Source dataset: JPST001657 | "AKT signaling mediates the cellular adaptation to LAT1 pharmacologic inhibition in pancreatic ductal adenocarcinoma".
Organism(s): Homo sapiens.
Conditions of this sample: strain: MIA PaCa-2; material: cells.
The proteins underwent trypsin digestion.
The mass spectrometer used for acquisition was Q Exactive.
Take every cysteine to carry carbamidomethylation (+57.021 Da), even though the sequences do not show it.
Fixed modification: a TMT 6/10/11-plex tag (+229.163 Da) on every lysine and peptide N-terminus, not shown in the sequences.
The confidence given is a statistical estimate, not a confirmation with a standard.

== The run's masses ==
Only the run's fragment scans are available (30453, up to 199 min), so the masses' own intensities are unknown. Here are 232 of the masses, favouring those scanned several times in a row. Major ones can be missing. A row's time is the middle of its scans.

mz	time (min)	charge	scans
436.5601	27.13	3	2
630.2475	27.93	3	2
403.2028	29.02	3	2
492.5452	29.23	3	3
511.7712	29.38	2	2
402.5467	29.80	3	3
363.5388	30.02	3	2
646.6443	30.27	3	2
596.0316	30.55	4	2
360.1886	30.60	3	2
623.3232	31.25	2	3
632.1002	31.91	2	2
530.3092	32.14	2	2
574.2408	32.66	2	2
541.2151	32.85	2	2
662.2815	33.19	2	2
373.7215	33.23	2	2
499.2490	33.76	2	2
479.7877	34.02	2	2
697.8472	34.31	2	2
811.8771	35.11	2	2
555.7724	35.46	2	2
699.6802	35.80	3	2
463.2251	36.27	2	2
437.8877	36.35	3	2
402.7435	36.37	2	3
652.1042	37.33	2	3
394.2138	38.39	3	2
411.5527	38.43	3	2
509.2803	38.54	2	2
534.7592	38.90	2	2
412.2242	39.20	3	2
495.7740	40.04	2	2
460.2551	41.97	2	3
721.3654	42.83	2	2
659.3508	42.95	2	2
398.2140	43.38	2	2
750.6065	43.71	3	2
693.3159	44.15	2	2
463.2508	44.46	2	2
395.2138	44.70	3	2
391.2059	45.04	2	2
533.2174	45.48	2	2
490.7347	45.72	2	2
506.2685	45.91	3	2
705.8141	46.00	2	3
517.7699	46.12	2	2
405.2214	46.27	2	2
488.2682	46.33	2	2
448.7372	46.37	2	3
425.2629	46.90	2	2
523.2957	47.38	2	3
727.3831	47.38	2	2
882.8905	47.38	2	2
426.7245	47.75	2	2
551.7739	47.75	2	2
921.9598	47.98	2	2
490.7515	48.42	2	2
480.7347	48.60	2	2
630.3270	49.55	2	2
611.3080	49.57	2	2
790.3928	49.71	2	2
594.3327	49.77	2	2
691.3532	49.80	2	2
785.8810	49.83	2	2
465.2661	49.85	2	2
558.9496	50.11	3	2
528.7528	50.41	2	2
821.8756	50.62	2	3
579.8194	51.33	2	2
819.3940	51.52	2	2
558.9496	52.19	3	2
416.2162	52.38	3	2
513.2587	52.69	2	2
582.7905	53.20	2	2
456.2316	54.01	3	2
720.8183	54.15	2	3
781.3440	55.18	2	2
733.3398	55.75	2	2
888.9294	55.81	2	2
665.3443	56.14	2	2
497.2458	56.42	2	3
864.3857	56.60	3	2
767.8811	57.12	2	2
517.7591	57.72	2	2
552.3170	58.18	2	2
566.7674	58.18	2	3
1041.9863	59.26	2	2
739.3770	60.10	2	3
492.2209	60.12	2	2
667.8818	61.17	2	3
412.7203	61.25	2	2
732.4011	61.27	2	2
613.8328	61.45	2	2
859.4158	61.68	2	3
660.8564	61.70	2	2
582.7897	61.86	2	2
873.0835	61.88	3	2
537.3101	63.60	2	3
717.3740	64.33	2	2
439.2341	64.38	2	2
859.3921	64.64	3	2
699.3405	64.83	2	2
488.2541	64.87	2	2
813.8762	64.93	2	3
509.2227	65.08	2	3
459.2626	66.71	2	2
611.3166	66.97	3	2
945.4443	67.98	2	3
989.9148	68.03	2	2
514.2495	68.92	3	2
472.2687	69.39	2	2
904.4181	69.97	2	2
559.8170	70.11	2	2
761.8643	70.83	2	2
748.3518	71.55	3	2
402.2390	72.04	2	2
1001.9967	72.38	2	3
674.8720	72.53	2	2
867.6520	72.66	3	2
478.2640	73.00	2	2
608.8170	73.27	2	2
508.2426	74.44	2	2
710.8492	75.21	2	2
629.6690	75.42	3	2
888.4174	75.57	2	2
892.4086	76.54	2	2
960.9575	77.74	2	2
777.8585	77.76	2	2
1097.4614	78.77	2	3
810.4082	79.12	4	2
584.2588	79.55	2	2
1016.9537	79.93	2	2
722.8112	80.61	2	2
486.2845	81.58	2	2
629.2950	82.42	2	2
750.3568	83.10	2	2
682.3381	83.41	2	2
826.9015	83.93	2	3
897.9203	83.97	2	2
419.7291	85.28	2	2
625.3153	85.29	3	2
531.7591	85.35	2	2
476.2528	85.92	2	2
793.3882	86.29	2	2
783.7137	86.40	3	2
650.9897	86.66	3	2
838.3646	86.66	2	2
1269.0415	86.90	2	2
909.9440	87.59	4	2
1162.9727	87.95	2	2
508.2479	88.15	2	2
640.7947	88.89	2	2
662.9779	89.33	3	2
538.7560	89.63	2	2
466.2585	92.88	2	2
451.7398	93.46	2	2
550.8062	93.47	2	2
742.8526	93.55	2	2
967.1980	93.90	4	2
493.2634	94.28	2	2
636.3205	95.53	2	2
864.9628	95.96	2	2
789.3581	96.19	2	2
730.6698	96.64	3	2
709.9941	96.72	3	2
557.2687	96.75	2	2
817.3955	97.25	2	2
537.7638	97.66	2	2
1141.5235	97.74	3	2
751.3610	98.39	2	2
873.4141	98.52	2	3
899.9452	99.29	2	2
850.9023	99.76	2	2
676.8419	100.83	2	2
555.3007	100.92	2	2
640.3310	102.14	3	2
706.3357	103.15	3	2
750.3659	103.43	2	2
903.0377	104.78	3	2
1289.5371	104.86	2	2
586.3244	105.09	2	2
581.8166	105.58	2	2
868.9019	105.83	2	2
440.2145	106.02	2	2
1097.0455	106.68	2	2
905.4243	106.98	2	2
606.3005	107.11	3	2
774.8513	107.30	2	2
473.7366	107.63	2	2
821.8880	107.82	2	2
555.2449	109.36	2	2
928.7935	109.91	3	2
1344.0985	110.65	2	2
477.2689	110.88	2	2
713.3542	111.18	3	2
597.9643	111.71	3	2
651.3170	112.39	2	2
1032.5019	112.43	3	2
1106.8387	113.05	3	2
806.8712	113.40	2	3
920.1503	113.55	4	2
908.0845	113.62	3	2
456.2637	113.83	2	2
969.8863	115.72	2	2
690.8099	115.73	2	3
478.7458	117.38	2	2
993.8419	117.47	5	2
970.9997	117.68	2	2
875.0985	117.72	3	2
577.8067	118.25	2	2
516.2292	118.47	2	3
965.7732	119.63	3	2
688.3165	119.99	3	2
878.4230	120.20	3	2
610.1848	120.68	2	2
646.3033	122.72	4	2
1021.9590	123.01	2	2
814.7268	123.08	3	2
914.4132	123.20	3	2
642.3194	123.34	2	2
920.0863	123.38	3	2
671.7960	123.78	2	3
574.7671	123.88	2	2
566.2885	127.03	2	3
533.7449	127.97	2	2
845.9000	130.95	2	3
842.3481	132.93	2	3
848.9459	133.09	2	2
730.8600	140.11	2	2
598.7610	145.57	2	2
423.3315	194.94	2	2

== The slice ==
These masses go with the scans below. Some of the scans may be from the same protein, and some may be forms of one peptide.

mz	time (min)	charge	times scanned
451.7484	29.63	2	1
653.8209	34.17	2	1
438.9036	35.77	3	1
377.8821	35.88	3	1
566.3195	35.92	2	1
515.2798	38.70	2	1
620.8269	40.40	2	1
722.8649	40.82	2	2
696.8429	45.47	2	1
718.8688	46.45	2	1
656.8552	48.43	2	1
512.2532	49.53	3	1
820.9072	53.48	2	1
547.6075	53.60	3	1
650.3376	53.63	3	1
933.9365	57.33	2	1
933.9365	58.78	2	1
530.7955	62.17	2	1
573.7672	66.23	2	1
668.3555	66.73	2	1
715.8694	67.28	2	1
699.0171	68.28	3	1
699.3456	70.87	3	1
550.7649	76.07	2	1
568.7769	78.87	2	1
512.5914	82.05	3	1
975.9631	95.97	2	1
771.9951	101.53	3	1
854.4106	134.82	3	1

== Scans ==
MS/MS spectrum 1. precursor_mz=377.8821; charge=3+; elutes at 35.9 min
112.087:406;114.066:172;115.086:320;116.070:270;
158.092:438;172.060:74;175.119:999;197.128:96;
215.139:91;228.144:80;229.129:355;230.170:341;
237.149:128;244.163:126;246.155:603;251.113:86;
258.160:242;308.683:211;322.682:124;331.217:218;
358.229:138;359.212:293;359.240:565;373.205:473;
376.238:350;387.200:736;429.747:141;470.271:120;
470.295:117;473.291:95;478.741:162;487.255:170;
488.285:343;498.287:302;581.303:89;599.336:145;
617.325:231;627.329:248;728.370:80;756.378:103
Best candidate: EREEIAR, 95%
Protein: Nuclear receptor coactivator 5 (NCOA5, Q9HCD5) (or a close relative)
Interpreted peaks: [(175.119, "y_1"), (387.200, "b_4^2"), (246.155, "y_2"), (359.240, "y_3"), (158.092, "y_1-NH3"), (112.087, "immonium R-NH3"), (229.129, "y_2-NH3"), (488.285, "y_4"), (230.170, "tag ion"), (498.287, "b_2-NH3"), (359.212, "b_1"), (627.329, "b_3-NH3"), (258.160, "b_2^2"), (617.325, "y_5"), (331.217, "a_1"), (322.682, "b_3^2"), (470.271, "y_4-H2O"), (756.378, "b_4-NH3"), (228.144, "y_2-H2O")]

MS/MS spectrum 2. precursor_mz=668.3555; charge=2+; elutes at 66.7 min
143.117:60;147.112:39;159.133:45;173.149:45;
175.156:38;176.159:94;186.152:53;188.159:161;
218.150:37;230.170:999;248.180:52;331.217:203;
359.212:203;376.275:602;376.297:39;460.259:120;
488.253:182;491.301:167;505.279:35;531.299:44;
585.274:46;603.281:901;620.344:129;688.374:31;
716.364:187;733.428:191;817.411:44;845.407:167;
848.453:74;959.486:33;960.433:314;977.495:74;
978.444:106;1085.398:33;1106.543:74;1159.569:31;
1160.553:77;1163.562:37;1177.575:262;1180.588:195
Best candidate: EEDLEDK, 99%
Protein: Heat shock protein 105 kDa (HSPH1, Q92598)
Interpreted peaks: [(230.170, "tag ion"), (603.281, "b_3"), (376.275, "y_1"), (960.433, "b_6"), (331.217, "a_1"), (359.212, "b_1"), (733.428, "y_4"), (716.364, "b_4"), (488.253, "b_2"), (491.301, "y_2"), (845.407, "b_5"), (620.344, "y_3"), (460.259, "a_2"), (977.495, "y_6"), (848.453, "y_5"), (585.274, "b_3-H2O"), (817.411, "a_5"), (959.486, "y_6-H2O"), (688.374, "a_4")]

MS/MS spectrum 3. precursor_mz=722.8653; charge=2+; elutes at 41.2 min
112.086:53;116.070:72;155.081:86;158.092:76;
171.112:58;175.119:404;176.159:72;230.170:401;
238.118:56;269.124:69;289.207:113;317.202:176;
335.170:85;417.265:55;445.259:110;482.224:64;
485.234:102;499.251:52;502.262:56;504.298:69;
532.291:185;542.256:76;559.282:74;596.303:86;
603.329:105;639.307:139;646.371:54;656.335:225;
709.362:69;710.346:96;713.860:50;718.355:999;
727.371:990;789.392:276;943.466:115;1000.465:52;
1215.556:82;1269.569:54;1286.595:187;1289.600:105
Best candidate: SQSADAPGPTER, 99%
Protein: Homer protein homolog 3 (HOMER3, Q9NSC5)
Interpreted peaks: [(718.355, "b_5"), (727.371, "y_7"), (175.119, "y_1"), (230.170, "tag ion"), (789.392, "b_6"), (656.335, "y_6"), (532.291, "b_3"), (317.202, "b_1"), (639.307, "y_6-NH3"), (943.466, "b_8"), (289.207, "a_1"), (445.259, "b_2"), (603.329, "b_4"), (485.234, "y_4-NH3"), (710.346, "y_7-NH3"), (155.081, "PG internal"), (542.256, "y_5-NH3"), (158.092, "y_1-NH3"), (559.282, "y_5"), (709.362, "y_7-H2O"), (504.298, "a_3"), (482.224, "PGPTE internal"), (502.262, "y_4"), (417.265, "a_2"), (112.086, "immonium R-NH3"), (1000.465, "y_10"), (713.860, "p-H2O^2")]

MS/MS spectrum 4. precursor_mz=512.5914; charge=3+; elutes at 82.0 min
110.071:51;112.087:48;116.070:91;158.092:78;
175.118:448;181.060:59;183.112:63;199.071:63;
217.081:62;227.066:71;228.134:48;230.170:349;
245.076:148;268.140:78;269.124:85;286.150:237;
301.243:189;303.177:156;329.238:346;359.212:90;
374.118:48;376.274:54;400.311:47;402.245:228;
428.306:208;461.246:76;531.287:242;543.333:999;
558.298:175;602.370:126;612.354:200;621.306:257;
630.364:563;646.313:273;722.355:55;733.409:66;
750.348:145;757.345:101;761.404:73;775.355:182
Best candidate: VVDSMEDEVQR, 99%
Protein: Phenylalanine--tRNA ligase alpha subunit (FARSA, Q9Y285)
Interpreted peaks: [(543.333, "b_3"), (630.364, "b_4"), (175.118, "y_1"), (230.170, "tag ion"), (329.238, "b_1"), (646.313, "y_5"), (531.287, "y_4"), (286.150, "y_2-NH3"), (402.245, "y_3"), (428.306, "b_2"), (612.354, "b_4-H2O"), (301.243, "a_1"), (775.355, "y_6"), (303.177, "y_2"), (245.076, "ED internal"), (602.370, "a_4"), (757.345, "y_6-H2O"), (158.092, "y_1-NH3"), (761.404, "b_5"), (227.066, "ED-H2O internal"), (733.409, "a_5"), (217.081, "ED-CO internal"), (112.087, "immonium R-NH3"), (228.134, "VQ internal"), (374.118, "EDE internal"), (400.311, "a_2")]

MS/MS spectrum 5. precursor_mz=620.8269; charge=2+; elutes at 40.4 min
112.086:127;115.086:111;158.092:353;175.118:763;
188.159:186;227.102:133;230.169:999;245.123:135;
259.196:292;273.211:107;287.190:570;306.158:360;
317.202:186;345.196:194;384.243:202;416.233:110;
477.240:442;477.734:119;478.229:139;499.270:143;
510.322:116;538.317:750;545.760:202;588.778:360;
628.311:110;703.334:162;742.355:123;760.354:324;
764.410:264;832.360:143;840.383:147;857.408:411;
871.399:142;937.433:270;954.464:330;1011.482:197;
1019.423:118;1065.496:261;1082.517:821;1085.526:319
Best candidate: GPPGPESQSR, 99%
Protein: Nuclear receptor coactivator 5 (NCOA5, Q9HCD5)
Interpreted peaks: [(230.169, "tag ion"), (175.118, "y_1"), (538.317, "b_4"), (287.190, "b_1"), (477.240, "y_4"), (857.408, "y_8"), (158.092, "y_1-NH3"), (954.464, "y_9"), (760.354, "y_7"), (259.196, "a_1"), (937.433, "y_9-NH3"), (764.410, "b_6"), (384.243, "b_2"), (703.334, "y_6"), (840.383, "y_8-NH3"), (478.229, "PPGPE internal"), (245.123, "y_2-NH3"), (227.102, "PE internal"), (112.086, "immonium R-NH3"), (477.734, "y_9^2"), (510.322, "a_4")]

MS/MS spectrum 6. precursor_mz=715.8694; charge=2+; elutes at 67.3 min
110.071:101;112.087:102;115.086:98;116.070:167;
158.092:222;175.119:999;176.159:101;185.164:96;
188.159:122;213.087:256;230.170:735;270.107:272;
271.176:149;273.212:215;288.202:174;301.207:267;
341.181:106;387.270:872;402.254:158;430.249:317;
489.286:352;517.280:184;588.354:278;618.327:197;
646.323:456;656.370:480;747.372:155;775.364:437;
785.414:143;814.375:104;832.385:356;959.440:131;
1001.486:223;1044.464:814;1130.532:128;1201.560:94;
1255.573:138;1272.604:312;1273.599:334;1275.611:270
Best candidate: AESEEGPDVLR, 99%
Protein: Protein transport protein Sec23B (SEC23B, Q15437)
Interpreted peaks: [(175.119, "y_1"), (387.270, "y_3"), (1044.464, "b_8"), (230.170, "tag ion"), (656.370, "y_6"), (646.323, "b_4"), (775.364, "b_5"), (832.385, "b_6"), (489.286, "a_3"), (430.249, "b_2"), (270.107, "GPD internal"), (301.207, "b_1"), (213.087, "PD internal"), (1001.486, "y_9"), (158.092, "y_1-NH3"), (273.212, "a_1"), (618.327, "a_4"), (517.280, "b_3"), (288.202, "y_2"), (402.254, "a_2"), (747.372, "a_5"), (271.176, "y_2-NH3"), (785.414, "y_7"), (1130.532, "y_10"), (814.375, "b_6-H2O"), (112.087, "immonium R-NH3")]

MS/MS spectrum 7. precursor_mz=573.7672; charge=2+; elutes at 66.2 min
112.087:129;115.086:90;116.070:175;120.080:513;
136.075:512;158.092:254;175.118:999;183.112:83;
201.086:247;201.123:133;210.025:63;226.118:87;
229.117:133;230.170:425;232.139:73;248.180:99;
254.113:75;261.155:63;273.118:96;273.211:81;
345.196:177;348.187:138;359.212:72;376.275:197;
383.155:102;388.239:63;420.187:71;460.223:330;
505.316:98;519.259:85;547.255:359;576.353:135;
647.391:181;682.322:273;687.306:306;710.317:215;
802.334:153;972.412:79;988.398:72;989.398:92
Best candidate: DDSYFDR, 99%
Protein: Nuclear receptor coactivator 5 (NCOA5, Q9HCD5)
Interpreted peaks: [(175.118, "y_1"), (120.080, "immonium F"), (136.075, "immonium Y"), (230.170, "tag ion"), (547.255, "b_3"), (460.223, "b_2"), (687.306, "y_5"), (682.322, "a_4"), (158.092, "y_1-NH3"), (710.317, "b_4"), (345.196, "b_1"), (802.334, "y_6"), (112.087, "immonium R-NH3"), (273.118, "y_2-NH3"), (519.259, "a_3"), (972.412, "b_6"), (420.187, "y_3-NH3")]

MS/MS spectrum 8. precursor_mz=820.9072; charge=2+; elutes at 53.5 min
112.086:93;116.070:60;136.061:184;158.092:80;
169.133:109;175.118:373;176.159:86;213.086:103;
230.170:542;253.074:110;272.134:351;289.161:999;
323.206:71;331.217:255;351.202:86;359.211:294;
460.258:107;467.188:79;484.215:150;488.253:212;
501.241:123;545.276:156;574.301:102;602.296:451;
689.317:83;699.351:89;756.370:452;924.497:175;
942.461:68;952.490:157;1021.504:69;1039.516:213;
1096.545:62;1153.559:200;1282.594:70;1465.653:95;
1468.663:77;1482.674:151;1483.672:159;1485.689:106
Best candidate: EEGGPGPVSTPDNR, 99%
Protein: E3 ubiquitin-protein ligase BRE1B (RNF40, O75150)
Interpreted peaks: [(289.161, "y_2"), (230.170, "tag ion"), (756.370, "b_6"), (602.296, "b_4"), (175.118, "y_1"), (272.134, "y_2-NH3"), (359.211, "b_1"), (331.217, "a_1"), (1039.516, "b_9"), (488.253, "b_2"), (1153.559, "y_12"), (924.497, "a_8"), (952.490, "b_8"), (545.276, "b_3"), (484.215, "y_4-NH3"), (501.241, "y_4"), (460.258, "a_2"), (213.086, "PD internal"), (574.301, "a_4"), (112.086, "immonium R-NH3"), (699.351, "b_5"), (351.202, "PGPV internal"), (689.317, "y_6"), (158.092, "y_1-NH3"), (1282.594, "y_13"), (1021.504, "b_9-H2O"), (942.461, "y_9")]

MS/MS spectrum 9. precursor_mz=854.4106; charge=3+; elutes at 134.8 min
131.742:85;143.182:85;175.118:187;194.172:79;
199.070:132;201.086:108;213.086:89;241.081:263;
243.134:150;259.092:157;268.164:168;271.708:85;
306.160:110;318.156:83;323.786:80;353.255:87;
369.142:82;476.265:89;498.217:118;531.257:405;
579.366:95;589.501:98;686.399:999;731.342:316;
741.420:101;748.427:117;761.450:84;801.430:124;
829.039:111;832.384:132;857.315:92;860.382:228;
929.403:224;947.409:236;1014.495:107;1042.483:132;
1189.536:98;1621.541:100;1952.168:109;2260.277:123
Best candidate: GEDAEESLEEEEALDPLGIMR, 99%
Protein: HCLS1-binding protein 3 (HS1BP3, Q53T59)
Interpreted peaks: [(686.399, "y_6"), (531.257, "b_3"), (731.342, "b_5"), (241.081, "EE-H2O internal"), (947.409, "b_7"), (860.382, "b_6"), (929.403, "b_7-H2O"), (175.118, "y_1"), (268.164, "PLG internal"), (259.092, "EE internal"), (243.134, "LE internal"), (1042.483, "b_8-H2O"), (832.384, "a_6"), (801.430, "y_7"), (306.160, "y_2"), (201.086, "AE internal"), (1189.536, "b_9"), (476.265, "y_4"), (213.086, "DP internal")]

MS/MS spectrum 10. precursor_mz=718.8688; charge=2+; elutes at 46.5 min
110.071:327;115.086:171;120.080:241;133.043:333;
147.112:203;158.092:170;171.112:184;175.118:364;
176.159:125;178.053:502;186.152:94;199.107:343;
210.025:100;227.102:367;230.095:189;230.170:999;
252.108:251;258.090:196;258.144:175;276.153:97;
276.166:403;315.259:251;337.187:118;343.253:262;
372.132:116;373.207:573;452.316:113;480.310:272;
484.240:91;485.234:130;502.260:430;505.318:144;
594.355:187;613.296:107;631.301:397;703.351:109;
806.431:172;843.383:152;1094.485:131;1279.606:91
Best candidate: IHNPDEPETR, 99%
Protein: C2 domain-containing protein 5 (C2CD5, Q86YS7)
Interpreted peaks: [(230.170, "tag ion"), (502.260, "y_4"), (276.166, "y_2"), (631.301, "y_5"), (175.118, "y_1"), (110.071, "immonium H"), (480.310, "b_2"), (343.253, "b_1"), (315.259, "a_1"), (594.355, "b_3"), (806.431, "b_5"), (158.092, "y_1-NH3"), (843.383, "y_7"), (1094.485, "y_9"), (485.234, "y_4-NH3"), (452.316, "a_2"), (613.296, "y_5-H2O")]

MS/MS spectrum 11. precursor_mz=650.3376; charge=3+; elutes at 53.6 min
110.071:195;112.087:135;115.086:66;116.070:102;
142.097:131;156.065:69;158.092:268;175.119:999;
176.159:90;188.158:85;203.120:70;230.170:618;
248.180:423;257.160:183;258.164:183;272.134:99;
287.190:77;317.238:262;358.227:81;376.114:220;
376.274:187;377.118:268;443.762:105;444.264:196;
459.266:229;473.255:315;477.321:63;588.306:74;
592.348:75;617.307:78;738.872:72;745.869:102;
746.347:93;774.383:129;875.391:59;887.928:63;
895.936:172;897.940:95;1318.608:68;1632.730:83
Best candidate: GADSGEEKEEGINR, 99%
Protein: Protein PBDC1 (PBDC1, Q9BVG4)
Interpreted peaks: [(175.119, "y_1"), (230.170, "tag ion"), (473.255, "b_3"), (158.092, "y_1-NH3"), (459.266, "y_4"), (112.087, "immonium R-NH3"), (774.383, "b_11^2"), (745.869, "b_10^2"), (272.134, "y_2-NH3"), (746.347, "b_6"), (358.227, "b_2"), (617.307, "b_5"), (287.190, "b_1"), (588.306, "y_5"), (738.872, "y_11^2"), (875.391, "b_7")]

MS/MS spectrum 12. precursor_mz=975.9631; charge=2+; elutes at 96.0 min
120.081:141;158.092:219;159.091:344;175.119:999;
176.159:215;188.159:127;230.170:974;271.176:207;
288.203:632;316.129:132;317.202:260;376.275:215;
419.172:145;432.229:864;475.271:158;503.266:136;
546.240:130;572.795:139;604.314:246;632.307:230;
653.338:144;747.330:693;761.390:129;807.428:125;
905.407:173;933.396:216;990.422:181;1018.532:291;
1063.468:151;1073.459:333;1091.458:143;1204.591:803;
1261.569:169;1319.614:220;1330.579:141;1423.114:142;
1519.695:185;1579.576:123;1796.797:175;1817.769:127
Best candidate: SDAEDGEGTVASWELR, 99%
Protein: SWI/SNF-related matrix-associated actin-dependent regulator of chromatin subfamily D member 1 (SMARCD1, Q96GM5)
Interpreted peaks: [(175.119, "y_1"), (230.170, "tag ion"), (432.229, "b_2"), (1204.591, "y_11"), (747.330, "b_5"), (288.203, "y_2"), (159.091, "immonium W"), (1073.459, "b_9-H2O"), (1018.532, "y_9"), (317.202, "b_1"), (604.314, "a_4"), (632.307, "b_4"), (1319.614, "y_12"), (158.092, "y_1-NH3"), (933.396, "b_7"), (271.176, "y_2-NH3"), (1519.695, "y_14"), (990.422, "b_8"), (905.407, "a_7"), (1261.569, "b_11"), (475.271, "a_3"), (1063.468, "a_9"), (1091.458, "b_9"), (1330.579, "b_12-H2O"), (503.266, "b_3"), (316.129, "WE internal"), (761.390, "y_6")]

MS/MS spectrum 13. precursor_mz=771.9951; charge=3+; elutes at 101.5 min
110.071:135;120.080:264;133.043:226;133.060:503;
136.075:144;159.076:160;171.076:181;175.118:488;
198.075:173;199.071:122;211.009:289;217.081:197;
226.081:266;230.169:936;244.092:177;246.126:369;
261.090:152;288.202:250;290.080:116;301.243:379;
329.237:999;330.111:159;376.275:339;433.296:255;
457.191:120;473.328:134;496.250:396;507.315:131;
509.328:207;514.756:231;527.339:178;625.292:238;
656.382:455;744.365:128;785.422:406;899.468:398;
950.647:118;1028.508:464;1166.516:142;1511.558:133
Best candidate: VPTEENEMSSEADMECLN, 90%
Protein: Heat shock protein 105 kDa (HSPH1, Q92598)
Interpreted peaks: [(329.237, "b_1"), (230.169, "tag ion"), (133.060, "y_1"), (1028.508, "b_7"), (656.382, "b_4"), (785.422, "b_5"), (899.468, "b_6"), (301.243, "a_1"), (133.043, "immonium C(cam)"), (509.328, "b_3-H2O"), (527.339, "b_3"), (457.191, "PTEE internal")]

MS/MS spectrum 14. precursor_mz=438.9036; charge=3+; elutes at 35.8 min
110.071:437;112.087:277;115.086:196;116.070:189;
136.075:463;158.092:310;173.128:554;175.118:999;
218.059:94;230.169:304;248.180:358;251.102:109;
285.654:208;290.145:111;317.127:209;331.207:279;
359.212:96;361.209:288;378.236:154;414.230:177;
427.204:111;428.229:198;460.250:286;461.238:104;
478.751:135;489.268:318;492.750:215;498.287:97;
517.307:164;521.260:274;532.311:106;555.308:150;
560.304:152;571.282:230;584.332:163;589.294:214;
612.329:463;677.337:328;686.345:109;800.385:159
Best candidate: ERGGPEEGVR, 99%
Protein: Nuclear receptor coactivator 5 (NCOA5, Q9HCD5)
Interpreted peaks: [(175.118, "y_1"), (612.329, "b_4-NH3"), (158.092, "y_1-NH3"), (230.169, "tag ion"), (460.250, "y_4"), (331.207, "y_3"), (112.087, "immonium R-NH3"), (521.260, "b_8^2"), (571.282, "y_5-H2O"), (492.750, "b_7^2"), (589.294, "y_5"), (428.229, "b_6^2"), (800.385, "y_8"), (555.308, "b_3-NH3"), (478.751, "y_9^2"), (686.345, "y_6"), (498.287, "b_2-NH3"), (359.212, "b_1")]

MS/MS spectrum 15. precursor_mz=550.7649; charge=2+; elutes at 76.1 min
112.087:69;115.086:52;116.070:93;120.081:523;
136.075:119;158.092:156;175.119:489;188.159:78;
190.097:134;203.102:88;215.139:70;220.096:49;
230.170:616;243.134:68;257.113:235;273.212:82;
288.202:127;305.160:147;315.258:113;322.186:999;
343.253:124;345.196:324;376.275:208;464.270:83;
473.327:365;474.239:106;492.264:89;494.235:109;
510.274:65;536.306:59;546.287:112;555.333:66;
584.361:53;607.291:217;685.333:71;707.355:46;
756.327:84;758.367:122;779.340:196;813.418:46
Best candidate: DFN[Deamidated]GDFR, 99%
Protein: Protein transport protein Sec23B (SEC23B, Q15437)
Interpreted peaks: [(322.186, "y_2"), (230.170, "tag ion"), (120.081, "immonium F"), (175.119, "y_1"), (345.196, "b_1"), (607.291, "b_3"), (779.340, "b_5"), (158.092, "y_1-NH3"), (305.160, "y_2-NH3"), (494.235, "y_4"), (492.264, "b_2"), (756.327, "y_6"), (464.270, "a_2"), (112.087, "immonium R-NH3")]

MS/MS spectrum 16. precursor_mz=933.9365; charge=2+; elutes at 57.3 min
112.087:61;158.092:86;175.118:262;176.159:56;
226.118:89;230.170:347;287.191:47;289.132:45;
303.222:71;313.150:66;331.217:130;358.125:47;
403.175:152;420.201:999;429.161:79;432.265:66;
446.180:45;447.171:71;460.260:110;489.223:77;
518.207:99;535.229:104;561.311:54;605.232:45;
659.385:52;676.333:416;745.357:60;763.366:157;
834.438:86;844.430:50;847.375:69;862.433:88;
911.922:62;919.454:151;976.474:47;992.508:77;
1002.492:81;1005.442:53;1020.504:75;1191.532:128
Best candidate: TETDSVGTPQSN[Deamidated]GGMR, 99%
Protein: Rac GTPase-activating protein 1 (RACGAP1, Q9H0H5)
Interpreted peaks: [(420.201, "y_4"), (676.333, "b_4"), (230.170, "tag ion"), (175.118, "y_1"), (763.366, "b_5"), (403.175, "y_4-NH3"), (919.454, "b_7"), (331.217, "b_1"), (1191.532, "y_12"), (460.260, "b_2"), (535.229, "y_5"), (518.207, "y_5-NH3"), (226.118, "PQ internal"), (862.433, "b_6"), (834.438, "a_6"), (158.092, "y_1-NH3"), (1002.492, "b_8-H2O"), (992.508, "a_8"), (1020.504, "b_8"), (303.222, "a_1"), (847.375, "y_8"), (313.150, "PQS internal"), (432.265, "a_2"), (112.087, "immonium R-NH3"), (745.357, "b_5-H2O"), (561.311, "b_3"), (1005.442, "y_10"), (844.430, "b_6-H2O"), (289.132, "y_2-NH3"), (605.232, "y_6-NH3")]

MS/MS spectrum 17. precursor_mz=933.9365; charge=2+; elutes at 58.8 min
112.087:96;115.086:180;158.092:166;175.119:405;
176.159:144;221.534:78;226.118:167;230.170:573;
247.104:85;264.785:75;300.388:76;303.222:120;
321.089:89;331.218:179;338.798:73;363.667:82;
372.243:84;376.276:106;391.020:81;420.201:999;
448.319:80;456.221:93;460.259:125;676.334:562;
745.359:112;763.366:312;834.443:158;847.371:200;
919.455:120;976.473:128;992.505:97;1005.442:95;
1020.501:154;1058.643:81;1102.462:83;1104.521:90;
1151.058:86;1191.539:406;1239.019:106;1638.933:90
Same precursor as scan 16. The peaks in common include scan 16's b_5, b_7, b_8, y_1, y_4, y_8, y_10 and y_12.
Best candidate: TETDSVGTPQSN[Deamidated]GGMR, 99%
Protein: Rac GTPase-activating protein 1 (RACGAP1, Q9H0H5)
Interpreted peaks: [(420.201, "y_4"), (230.170, "tag ion"), (676.334, "b_4"), (1191.539, "y_12"), (175.119, "y_1"), (763.366, "b_5"), (847.371, "y_8"), (331.218, "b_1"), (226.118, "PQ internal"), (158.092, "y_1-NH3"), (1020.501, "b_8"), (460.259, "b_2"), (919.455, "b_7"), (303.222, "a_1"), (745.359, "b_5-H2O"), (992.505, "a_8"), (112.087, "immonium R-NH3"), (1005.442, "y_10")]

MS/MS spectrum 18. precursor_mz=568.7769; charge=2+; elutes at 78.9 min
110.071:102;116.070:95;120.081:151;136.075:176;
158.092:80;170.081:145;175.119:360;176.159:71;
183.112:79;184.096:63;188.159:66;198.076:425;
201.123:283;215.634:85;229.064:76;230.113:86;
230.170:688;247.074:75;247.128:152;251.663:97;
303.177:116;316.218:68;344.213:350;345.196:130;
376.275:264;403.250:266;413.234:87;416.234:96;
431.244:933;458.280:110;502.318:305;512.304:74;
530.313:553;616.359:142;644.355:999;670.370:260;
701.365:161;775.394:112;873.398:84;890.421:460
Best candidate: NSVNMDLD, 99%
Protein: Heat shock protein 105 kDa (HSPH1, Q92598)
Interpreted peaks: [(644.355, "b_4"), (431.244, "b_2"), (230.170, "tag ion"), (530.313, "b_3"), (890.421, "b_6"), (344.213, "b_1"), (502.318, "a_3"), (403.250, "a_2"), (247.128, "y_2"), (616.359, "a_4"), (775.394, "b_5"), (413.234, "b_2-H2O"), (873.398, "b_6-NH3"), (247.074, "MD internal"), (512.304, "b_3-H2O"), (316.218, "a_1")]

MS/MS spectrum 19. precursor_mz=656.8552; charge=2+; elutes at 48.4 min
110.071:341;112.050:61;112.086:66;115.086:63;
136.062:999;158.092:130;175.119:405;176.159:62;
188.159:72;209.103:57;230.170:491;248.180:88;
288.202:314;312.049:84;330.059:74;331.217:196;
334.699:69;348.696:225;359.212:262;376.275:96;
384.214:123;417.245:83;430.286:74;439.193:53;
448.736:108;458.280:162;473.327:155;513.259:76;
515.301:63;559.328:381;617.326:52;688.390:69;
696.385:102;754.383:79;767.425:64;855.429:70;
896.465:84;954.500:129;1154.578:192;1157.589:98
Best candidate: EVTHAEEIR, 99%
Protein: Oxysterol-binding protein-related protein 1 (OSBPL1A, Q9BXW6)
Interpreted peaks: [(230.170, "tag ion"), (175.119, "y_1"), (559.328, "b_3"), (110.071, "immonium H"), (288.202, "y_2"), (359.212, "b_1"), (348.696, "b_4^2"), (331.217, "a_1"), (458.280, "b_2"), (158.092, "y_1-NH3"), (954.500, "y_8"), (384.214, "b_5^2"), (448.736, "b_6^2"), (696.385, "b_4"), (896.465, "b_6"), (417.245, "y_3"), (754.383, "y_6"), (513.259, "b_7^2"), (430.286, "a_2"), (855.429, "y_7"), (112.086, "immonium R-NH3"), (767.425, "b_5"), (209.103, "HA internal"), (439.193, "THAE internal"), (617.326, "y_5")]

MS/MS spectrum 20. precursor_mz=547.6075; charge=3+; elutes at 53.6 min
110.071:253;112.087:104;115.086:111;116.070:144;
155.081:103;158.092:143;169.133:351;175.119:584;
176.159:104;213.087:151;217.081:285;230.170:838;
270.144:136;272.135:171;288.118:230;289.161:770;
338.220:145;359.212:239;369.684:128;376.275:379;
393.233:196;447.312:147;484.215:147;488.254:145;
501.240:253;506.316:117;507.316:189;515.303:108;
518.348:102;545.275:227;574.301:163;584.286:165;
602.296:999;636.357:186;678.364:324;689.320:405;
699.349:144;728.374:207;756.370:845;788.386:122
The same neutral mass as scan 8, at another charge and at about the same time. Recurring here: scan 8's b_3, b_4, b_5, b_6, y_1, y_2, y_4 and y_6.
Best candidate: EEGGPGPVSTPDNR, 98%
Protein: E3 ubiquitin-protein ligase BRE1B (RNF40, O75150)
Interpreted peaks: [(602.296, "b_4"), (756.370, "b_6"), (230.170, "tag ion"), (289.161, "y_2"), (175.119, "y_1"), (689.320, "y_6"), (501.240, "y_4"), (359.212, "b_1"), (545.275, "b_3"), (728.374, "a_6"), (272.135, "y_2-NH3"), (584.286, "b_4-H2O"), (574.301, "a_4"), (213.087, "PD internal"), (484.215, "y_4-NH3"), (488.254, "b_2"), (699.349, "b_5"), (158.092, "y_1-NH3"), (788.386, "y_7"), (112.087, "immonium R-NH3"), (155.081, "GP internal")]

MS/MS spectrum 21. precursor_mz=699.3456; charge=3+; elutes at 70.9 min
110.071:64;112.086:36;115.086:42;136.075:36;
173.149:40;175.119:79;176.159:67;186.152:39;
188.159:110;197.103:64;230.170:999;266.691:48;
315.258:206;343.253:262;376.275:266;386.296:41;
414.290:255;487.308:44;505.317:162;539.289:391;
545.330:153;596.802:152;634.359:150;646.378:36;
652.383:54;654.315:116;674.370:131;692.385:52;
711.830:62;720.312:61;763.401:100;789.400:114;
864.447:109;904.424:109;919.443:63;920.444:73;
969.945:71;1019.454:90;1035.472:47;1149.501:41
Best candidate: IAMEN[Deamidated]DDGRTEEEK, 99%
Protein: Ataxin-2-like protein (ATXN2L, Q8WWM7)
Interpreted peaks: [(230.170, "tag ion"), (539.289, "y_7^2"), (376.275, "y_1"), (343.253, "b_1"), (414.290, "b_2"), (315.258, "a_1"), (505.317, "y_2"), (545.330, "b_3"), (596.802, "y_8^2"), (634.359, "y_3"), (674.370, "b_4"), (654.315, "y_9^2"), (789.400, "b_5"), (904.424, "b_6"), (864.447, "y_5"), (763.401, "y_4"), (1019.454, "b_7"), (711.830, "y_10^2"), (487.308, "y_2-H2O"), (386.296, "a_2"), (112.086, "immonium R-NH3"), (646.378, "a_4")]

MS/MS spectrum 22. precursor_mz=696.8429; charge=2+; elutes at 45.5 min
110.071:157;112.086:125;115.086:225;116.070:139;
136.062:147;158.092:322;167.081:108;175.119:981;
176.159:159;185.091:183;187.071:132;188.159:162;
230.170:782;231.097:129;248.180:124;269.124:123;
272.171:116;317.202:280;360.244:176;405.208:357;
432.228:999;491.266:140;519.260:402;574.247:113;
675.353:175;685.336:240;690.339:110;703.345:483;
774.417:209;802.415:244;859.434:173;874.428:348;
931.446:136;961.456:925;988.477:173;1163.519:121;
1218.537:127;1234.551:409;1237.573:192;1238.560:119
Best candidate: SDSPSVGETER, 99%
Protein: Poly(A) polymerase gamma (PAPOLG, Q9BWT3)
Interpreted peaks: [(432.228, "b_2"), (175.119, "y_1"), (961.456, "y_9"), (230.170, "tag ion"), (703.345, "b_5"), (519.260, "b_3"), (405.208, "y_3"), (874.428, "y_8"), (158.092, "y_1-NH3"), (317.202, "b_1"), (802.415, "b_6"), (685.336, "b_5-H2O"), (774.417, "a_6"), (185.091, "SP internal"), (675.353, "a_5"), (859.434, "b_7"), (988.477, "b_8"), (491.266, "a_3"), (187.071, "GE internal"), (231.097, "ET internal"), (112.086, "immonium R-NH3"), (574.247, "y_5-NH3"), (690.339, "y_6"), (167.081, "SP-H2O internal")]

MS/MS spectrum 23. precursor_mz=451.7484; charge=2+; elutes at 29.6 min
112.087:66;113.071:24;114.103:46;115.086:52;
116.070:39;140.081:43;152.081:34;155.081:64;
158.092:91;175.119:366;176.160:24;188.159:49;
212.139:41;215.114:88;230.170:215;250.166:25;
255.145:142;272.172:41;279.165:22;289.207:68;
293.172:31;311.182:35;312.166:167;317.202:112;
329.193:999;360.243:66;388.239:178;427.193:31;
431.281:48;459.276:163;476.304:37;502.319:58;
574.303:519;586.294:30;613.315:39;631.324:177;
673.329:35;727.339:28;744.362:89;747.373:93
Best candidate: SAADGPR, 99%
Protein: Phenylalanine--tRNA ligase alpha subunit (FARSA, Q9Y285)
Interpreted peaks: [(329.193, "y_3"), (574.303, "b_4"), (175.119, "y_1"), (230.170, "tag ion"), (388.239, "b_2"), (631.324, "b_5"), (312.166, "y_3-NH3"), (459.276, "b_3"), (255.145, "y_2-NH3"), (317.202, "b_1"), (158.092, "y_1-NH3"), (289.207, "a_1"), (360.243, "a_2"), (112.087, "immonium R-NH3"), (155.081, "GP internal"), (431.281, "a_3"), (272.172, "y_2"), (613.315, "b_5-H2O"), (311.182, "y_3-H2O"), (427.193, "y_4-NH3"), (586.294, "y_6")]

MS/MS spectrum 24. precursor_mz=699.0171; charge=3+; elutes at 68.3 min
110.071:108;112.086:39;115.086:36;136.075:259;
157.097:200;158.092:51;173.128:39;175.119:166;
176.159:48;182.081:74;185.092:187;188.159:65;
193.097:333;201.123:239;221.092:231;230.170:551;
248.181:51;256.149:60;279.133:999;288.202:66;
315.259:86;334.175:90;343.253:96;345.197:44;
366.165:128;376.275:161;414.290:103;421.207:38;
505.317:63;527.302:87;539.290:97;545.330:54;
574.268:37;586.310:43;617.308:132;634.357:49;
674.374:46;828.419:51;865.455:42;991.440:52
Compared with scan 21, this peptide measures about 0.99 Da lighter. The peaks in common include scan 21's b_1, b_2, b_3, b_4, y_1, y_2, y_3 and y_7^2.
Best candidate: IAMENDDGRTEEEK, 90%
Protein: Ataxin-2-like protein (ATXN2L, Q8WWM7)
Interpreted peaks: [(230.170, "tag ion"), (376.275, "y_1"), (414.290, "b_2"), (539.290, "y_7^2"), (343.253, "b_1"), (315.259, "a_1"), (505.317, "y_2"), (545.330, "b_3"), (634.357, "y_3"), (674.374, "b_4"), (112.086, "immonium R-NH3")]

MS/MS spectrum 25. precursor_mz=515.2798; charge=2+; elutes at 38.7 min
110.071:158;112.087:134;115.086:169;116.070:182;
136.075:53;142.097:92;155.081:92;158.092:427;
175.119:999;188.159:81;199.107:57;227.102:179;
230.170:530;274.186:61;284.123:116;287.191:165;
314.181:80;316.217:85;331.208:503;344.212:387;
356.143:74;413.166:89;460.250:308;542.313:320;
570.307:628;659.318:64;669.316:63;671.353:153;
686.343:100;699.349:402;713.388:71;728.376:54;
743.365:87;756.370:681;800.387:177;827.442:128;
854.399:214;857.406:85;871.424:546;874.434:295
Relative to scan 14, this peptide measures about 285.14 Da lighter. Shared peaks include scan 14's y_1, y_3, y_4 and y_6.
Best candidate: GGPEEGVR, 99%
Protein: Nuclear receptor coactivator 5 (NCOA5, Q9HCD5)
Interpreted peaks: [(175.119, "y_1"), (756.370, "b_6"), (570.307, "b_4"), (230.170, "tag ion"), (331.208, "y_3"), (158.092, "y_1-NH3"), (699.349, "b_5"), (344.212, "b_2"), (542.313, "a_4"), (460.250, "y_4"), (227.102, "PE internal"), (287.191, "b_1"), (671.353, "a_5"), (112.087, "immonium R-NH3"), (284.123, "GPE internal"), (686.343, "y_6"), (155.081, "GP internal"), (413.166, "GPEE internal"), (743.365, "y_7"), (316.217, "a_2"), (314.181, "y_3-NH3"), (356.143, "PEE internal"), (669.316, "y_6-NH3"), (274.186, "y_2"), (199.107, "PE-CO internal"), (728.376, "a_6")]

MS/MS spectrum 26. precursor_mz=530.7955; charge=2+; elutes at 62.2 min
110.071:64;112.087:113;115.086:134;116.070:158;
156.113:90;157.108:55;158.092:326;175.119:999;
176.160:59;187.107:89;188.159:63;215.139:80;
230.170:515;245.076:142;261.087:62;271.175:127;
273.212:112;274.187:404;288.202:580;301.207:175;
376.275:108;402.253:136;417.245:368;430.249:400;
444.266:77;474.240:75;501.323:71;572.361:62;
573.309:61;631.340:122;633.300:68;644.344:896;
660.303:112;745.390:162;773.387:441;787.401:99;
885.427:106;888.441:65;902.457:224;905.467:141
Best candidate: AEVDELR, 65%
Protein: E3 ubiquitin-protein ligase BRE1B (RNF40, O75150), if the peptide is right
Interpreted peaks: [(175.119, "y_1"), (644.344, "b_4"), (288.202, "y_2"), (230.170, "tag ion"), (773.387, "b_5"), (430.249, "b_2"), (417.245, "y_3"), (158.092, "y_1-NH3"), (301.207, "b_1"), (745.390, "a_5"), (245.076, "DE internal"), (402.253, "a_2"), (271.175, "y_2-NH3"), (631.340, "y_5"), (112.087, "immonium R-NH3"), (273.212, "a_1"), (501.323, "a_3"), (157.108, "y_1-H2O")]

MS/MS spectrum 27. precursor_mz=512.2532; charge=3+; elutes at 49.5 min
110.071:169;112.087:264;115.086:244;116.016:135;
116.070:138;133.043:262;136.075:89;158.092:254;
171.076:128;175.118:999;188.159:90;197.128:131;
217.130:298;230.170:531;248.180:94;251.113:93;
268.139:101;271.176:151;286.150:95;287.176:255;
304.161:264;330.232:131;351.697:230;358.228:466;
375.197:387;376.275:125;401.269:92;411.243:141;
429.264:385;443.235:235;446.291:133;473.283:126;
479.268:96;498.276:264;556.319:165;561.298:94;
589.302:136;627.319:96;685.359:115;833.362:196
Best candidate: QACEDELRER, 99%
Protein: E3 ubiquitin-protein ligase BRE1B (RNF40, O75150)
Interpreted peaks: [(175.118, "y_1"), (230.170, "tag ion"), (358.228, "b_1"), (429.264, "b_2"), (304.161, "y_2"), (112.087, "immonium R-NH3"), (133.043, "immonium C(cam)"), (287.176, "y_4^2"), (158.092, "y_1-NH3"), (443.235, "y_3-NH3"), (351.697, "y_5^2"), (833.362, "b_5"), (556.319, "y_4-NH3"), (330.232, "a_1"), (685.359, "y_5-NH3"), (286.150, "y_2-H2O"), (561.298, "a_3"), (401.269, "a_2")]

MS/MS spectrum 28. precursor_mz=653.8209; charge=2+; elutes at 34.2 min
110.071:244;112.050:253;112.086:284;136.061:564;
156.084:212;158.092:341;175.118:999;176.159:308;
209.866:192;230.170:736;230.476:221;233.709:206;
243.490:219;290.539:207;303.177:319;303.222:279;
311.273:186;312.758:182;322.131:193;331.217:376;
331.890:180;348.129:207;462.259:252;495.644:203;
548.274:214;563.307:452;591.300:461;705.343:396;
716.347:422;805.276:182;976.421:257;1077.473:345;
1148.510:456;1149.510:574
Best candidate: TMENQGNQR, 85%
Protein: Ran-binding protein 6 (RANBP6, O60518)
Interpreted peaks: [(175.118, "y_1"), (230.170, "tag ion"), (591.300, "b_3"), (563.307, "a_3"), (716.347, "y_6"), (705.343, "b_4"), (331.217, "b_1"), (158.092, "y_1-NH3"), (303.177, "y_2"), (112.086, "immonium R-NH3"), (303.222, "a_1"), (976.421, "y_8"), (462.259, "b_2")]

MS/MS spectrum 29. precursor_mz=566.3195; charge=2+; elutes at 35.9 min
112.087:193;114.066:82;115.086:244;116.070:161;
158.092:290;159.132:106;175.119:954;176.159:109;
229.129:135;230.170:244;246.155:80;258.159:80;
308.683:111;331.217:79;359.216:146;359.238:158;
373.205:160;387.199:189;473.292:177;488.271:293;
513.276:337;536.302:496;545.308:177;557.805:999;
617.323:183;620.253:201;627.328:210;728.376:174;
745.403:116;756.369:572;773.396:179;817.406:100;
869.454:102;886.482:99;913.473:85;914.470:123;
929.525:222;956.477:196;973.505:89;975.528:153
Same neutral mass as scan 1, in a different charge state and at about the same time. The peaks in common include scan 1's b_1, b_4^2, y_1, y_2, y_3 and y_5.
Best candidate: EREEIAR, 75%
Protein: Nuclear receptor coactivator 5 (NCOA5, Q9HCD5) (or a close relative), if the peptide is right
Interpreted peaks: [(557.805, "p-NH3^2"), (175.119, "y_1"), (756.369, "b_4-NH3"), (158.092, "y_1-NH3"), (230.170, "tag ion"), (627.328, "b_3-NH3"), (112.087, "immonium R-NH3"), (387.199, "b_4^2"), (617.323, "y_5"), (773.396, "b_4"), (359.238, "y_3"), (359.216, "b_1"), (229.129, "y_2-NH3"), (745.403, "a_4"), (869.454, "b_5-NH3"), (886.482, "b_5"), (246.155, "y_2"), (331.217, "a_1")]

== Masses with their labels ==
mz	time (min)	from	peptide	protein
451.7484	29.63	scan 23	SAADGPR	FARSA
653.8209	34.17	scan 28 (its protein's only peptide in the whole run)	TMENQGNQR	RANBP6 (rests on one peptide)
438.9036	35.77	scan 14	ERGGPEEGVR	NCOA5
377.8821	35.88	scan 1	EREEIAR	NCOA5 (or a close relative)
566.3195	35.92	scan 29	EREEIAR (uncertain)	NCOA5 (or a close relative), if the peptide is right
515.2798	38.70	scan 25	GGPEEGVR	NCOA5
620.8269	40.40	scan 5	GPPGPESQSR	NCOA5
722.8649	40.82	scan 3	SQSADAPGPTER	HOMER3
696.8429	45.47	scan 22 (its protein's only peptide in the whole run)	SDSPSVGETER	PAPOLG (rests on one peptide)
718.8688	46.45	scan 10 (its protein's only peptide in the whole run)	IHNPDEPETR	C2CD5 (rests on one peptide)
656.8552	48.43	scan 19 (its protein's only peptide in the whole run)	EVTHAEEIR	OSBPL1A (rests on one peptide)
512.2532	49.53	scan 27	QACEDELRER	RNF40
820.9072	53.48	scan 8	EEGGPGPVSTPDNR	RNF40
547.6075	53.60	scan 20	EEGGPGPVSTPDNR	RNF40
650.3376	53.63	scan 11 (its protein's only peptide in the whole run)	GADSGEEKEEGINR	PBDC1 (rests on one peptide)
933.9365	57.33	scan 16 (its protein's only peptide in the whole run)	TETDSVGTPQSN[Deamidated]GGMR	RACGAP1 (rests on one peptide)
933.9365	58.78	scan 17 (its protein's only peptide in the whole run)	TETDSVGTPQSN[Deamidated]GGMR	RACGAP1 (rests on one peptide)
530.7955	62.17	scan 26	AEVDELR (uncertain)	RNF40, if the peptide is right
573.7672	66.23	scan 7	DDSYFDR	NCOA5
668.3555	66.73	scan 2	EEDLEDK	HSPH1
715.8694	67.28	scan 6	AESEEGPDVLR	SEC23B
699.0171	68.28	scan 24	IAMENDDGRTEEEK	ATXN2L
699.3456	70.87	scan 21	IAMEN[Deamidated]DDGRTEEEK	ATXN2L
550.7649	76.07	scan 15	DFN[Deamidated]GDFR	SEC23B
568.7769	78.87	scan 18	NSVNMDLD	HSPH1
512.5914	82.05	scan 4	VVDSMEDEVQR	FARSA
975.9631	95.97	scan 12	SDAEDGEGTVASWELR	SMARCD1
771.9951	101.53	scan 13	VPTEENEMSSEADMECLN	HSPH1
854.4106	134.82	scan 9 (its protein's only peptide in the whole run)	GEDAEESLEEEEALDPLGIMR	HS1BP3 (rests on one peptide)

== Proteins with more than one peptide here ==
- Scans 1, 5, 7, 14 and 25: 5 peptides of Nuclear receptor coactivator 5 (NCOA5, Q9HCD5). These scans cover residues 141-147, 156-165, 305-311 and 326-335 of its 579 residues. 1 of the peptides could also come from a close relative. Scan 29 may belong here too.
- Scans 2, 13 and 18: 3 peptides of Heat shock protein 105 kDa (HSPH1, Q92598). These scans cover residues 501-518, 825-831 and 851-858 of its 858 residues.
- Scans 4 and 23: 2 peptides of Phenylalanine--tRNA ligase alpha subunit (FARSA, Q9Y285). These scans cover residues 118-124 and 128-138 of its 508 residues.
- Scans 6 and 15: 2 peptides of Protein transport protein Sec23B (SEC23B, Q15437). These scans cover residues 395-401 and 536-546 of its 767 residues.
- Scans 8, 20 and 27: 2 peptides of E3 ubiquitin-protein ligase BRE1B (RNF40, O75150). These scans cover residues 67-76 and 548-561 of its 1001 residues. Scan 26 may belong here too.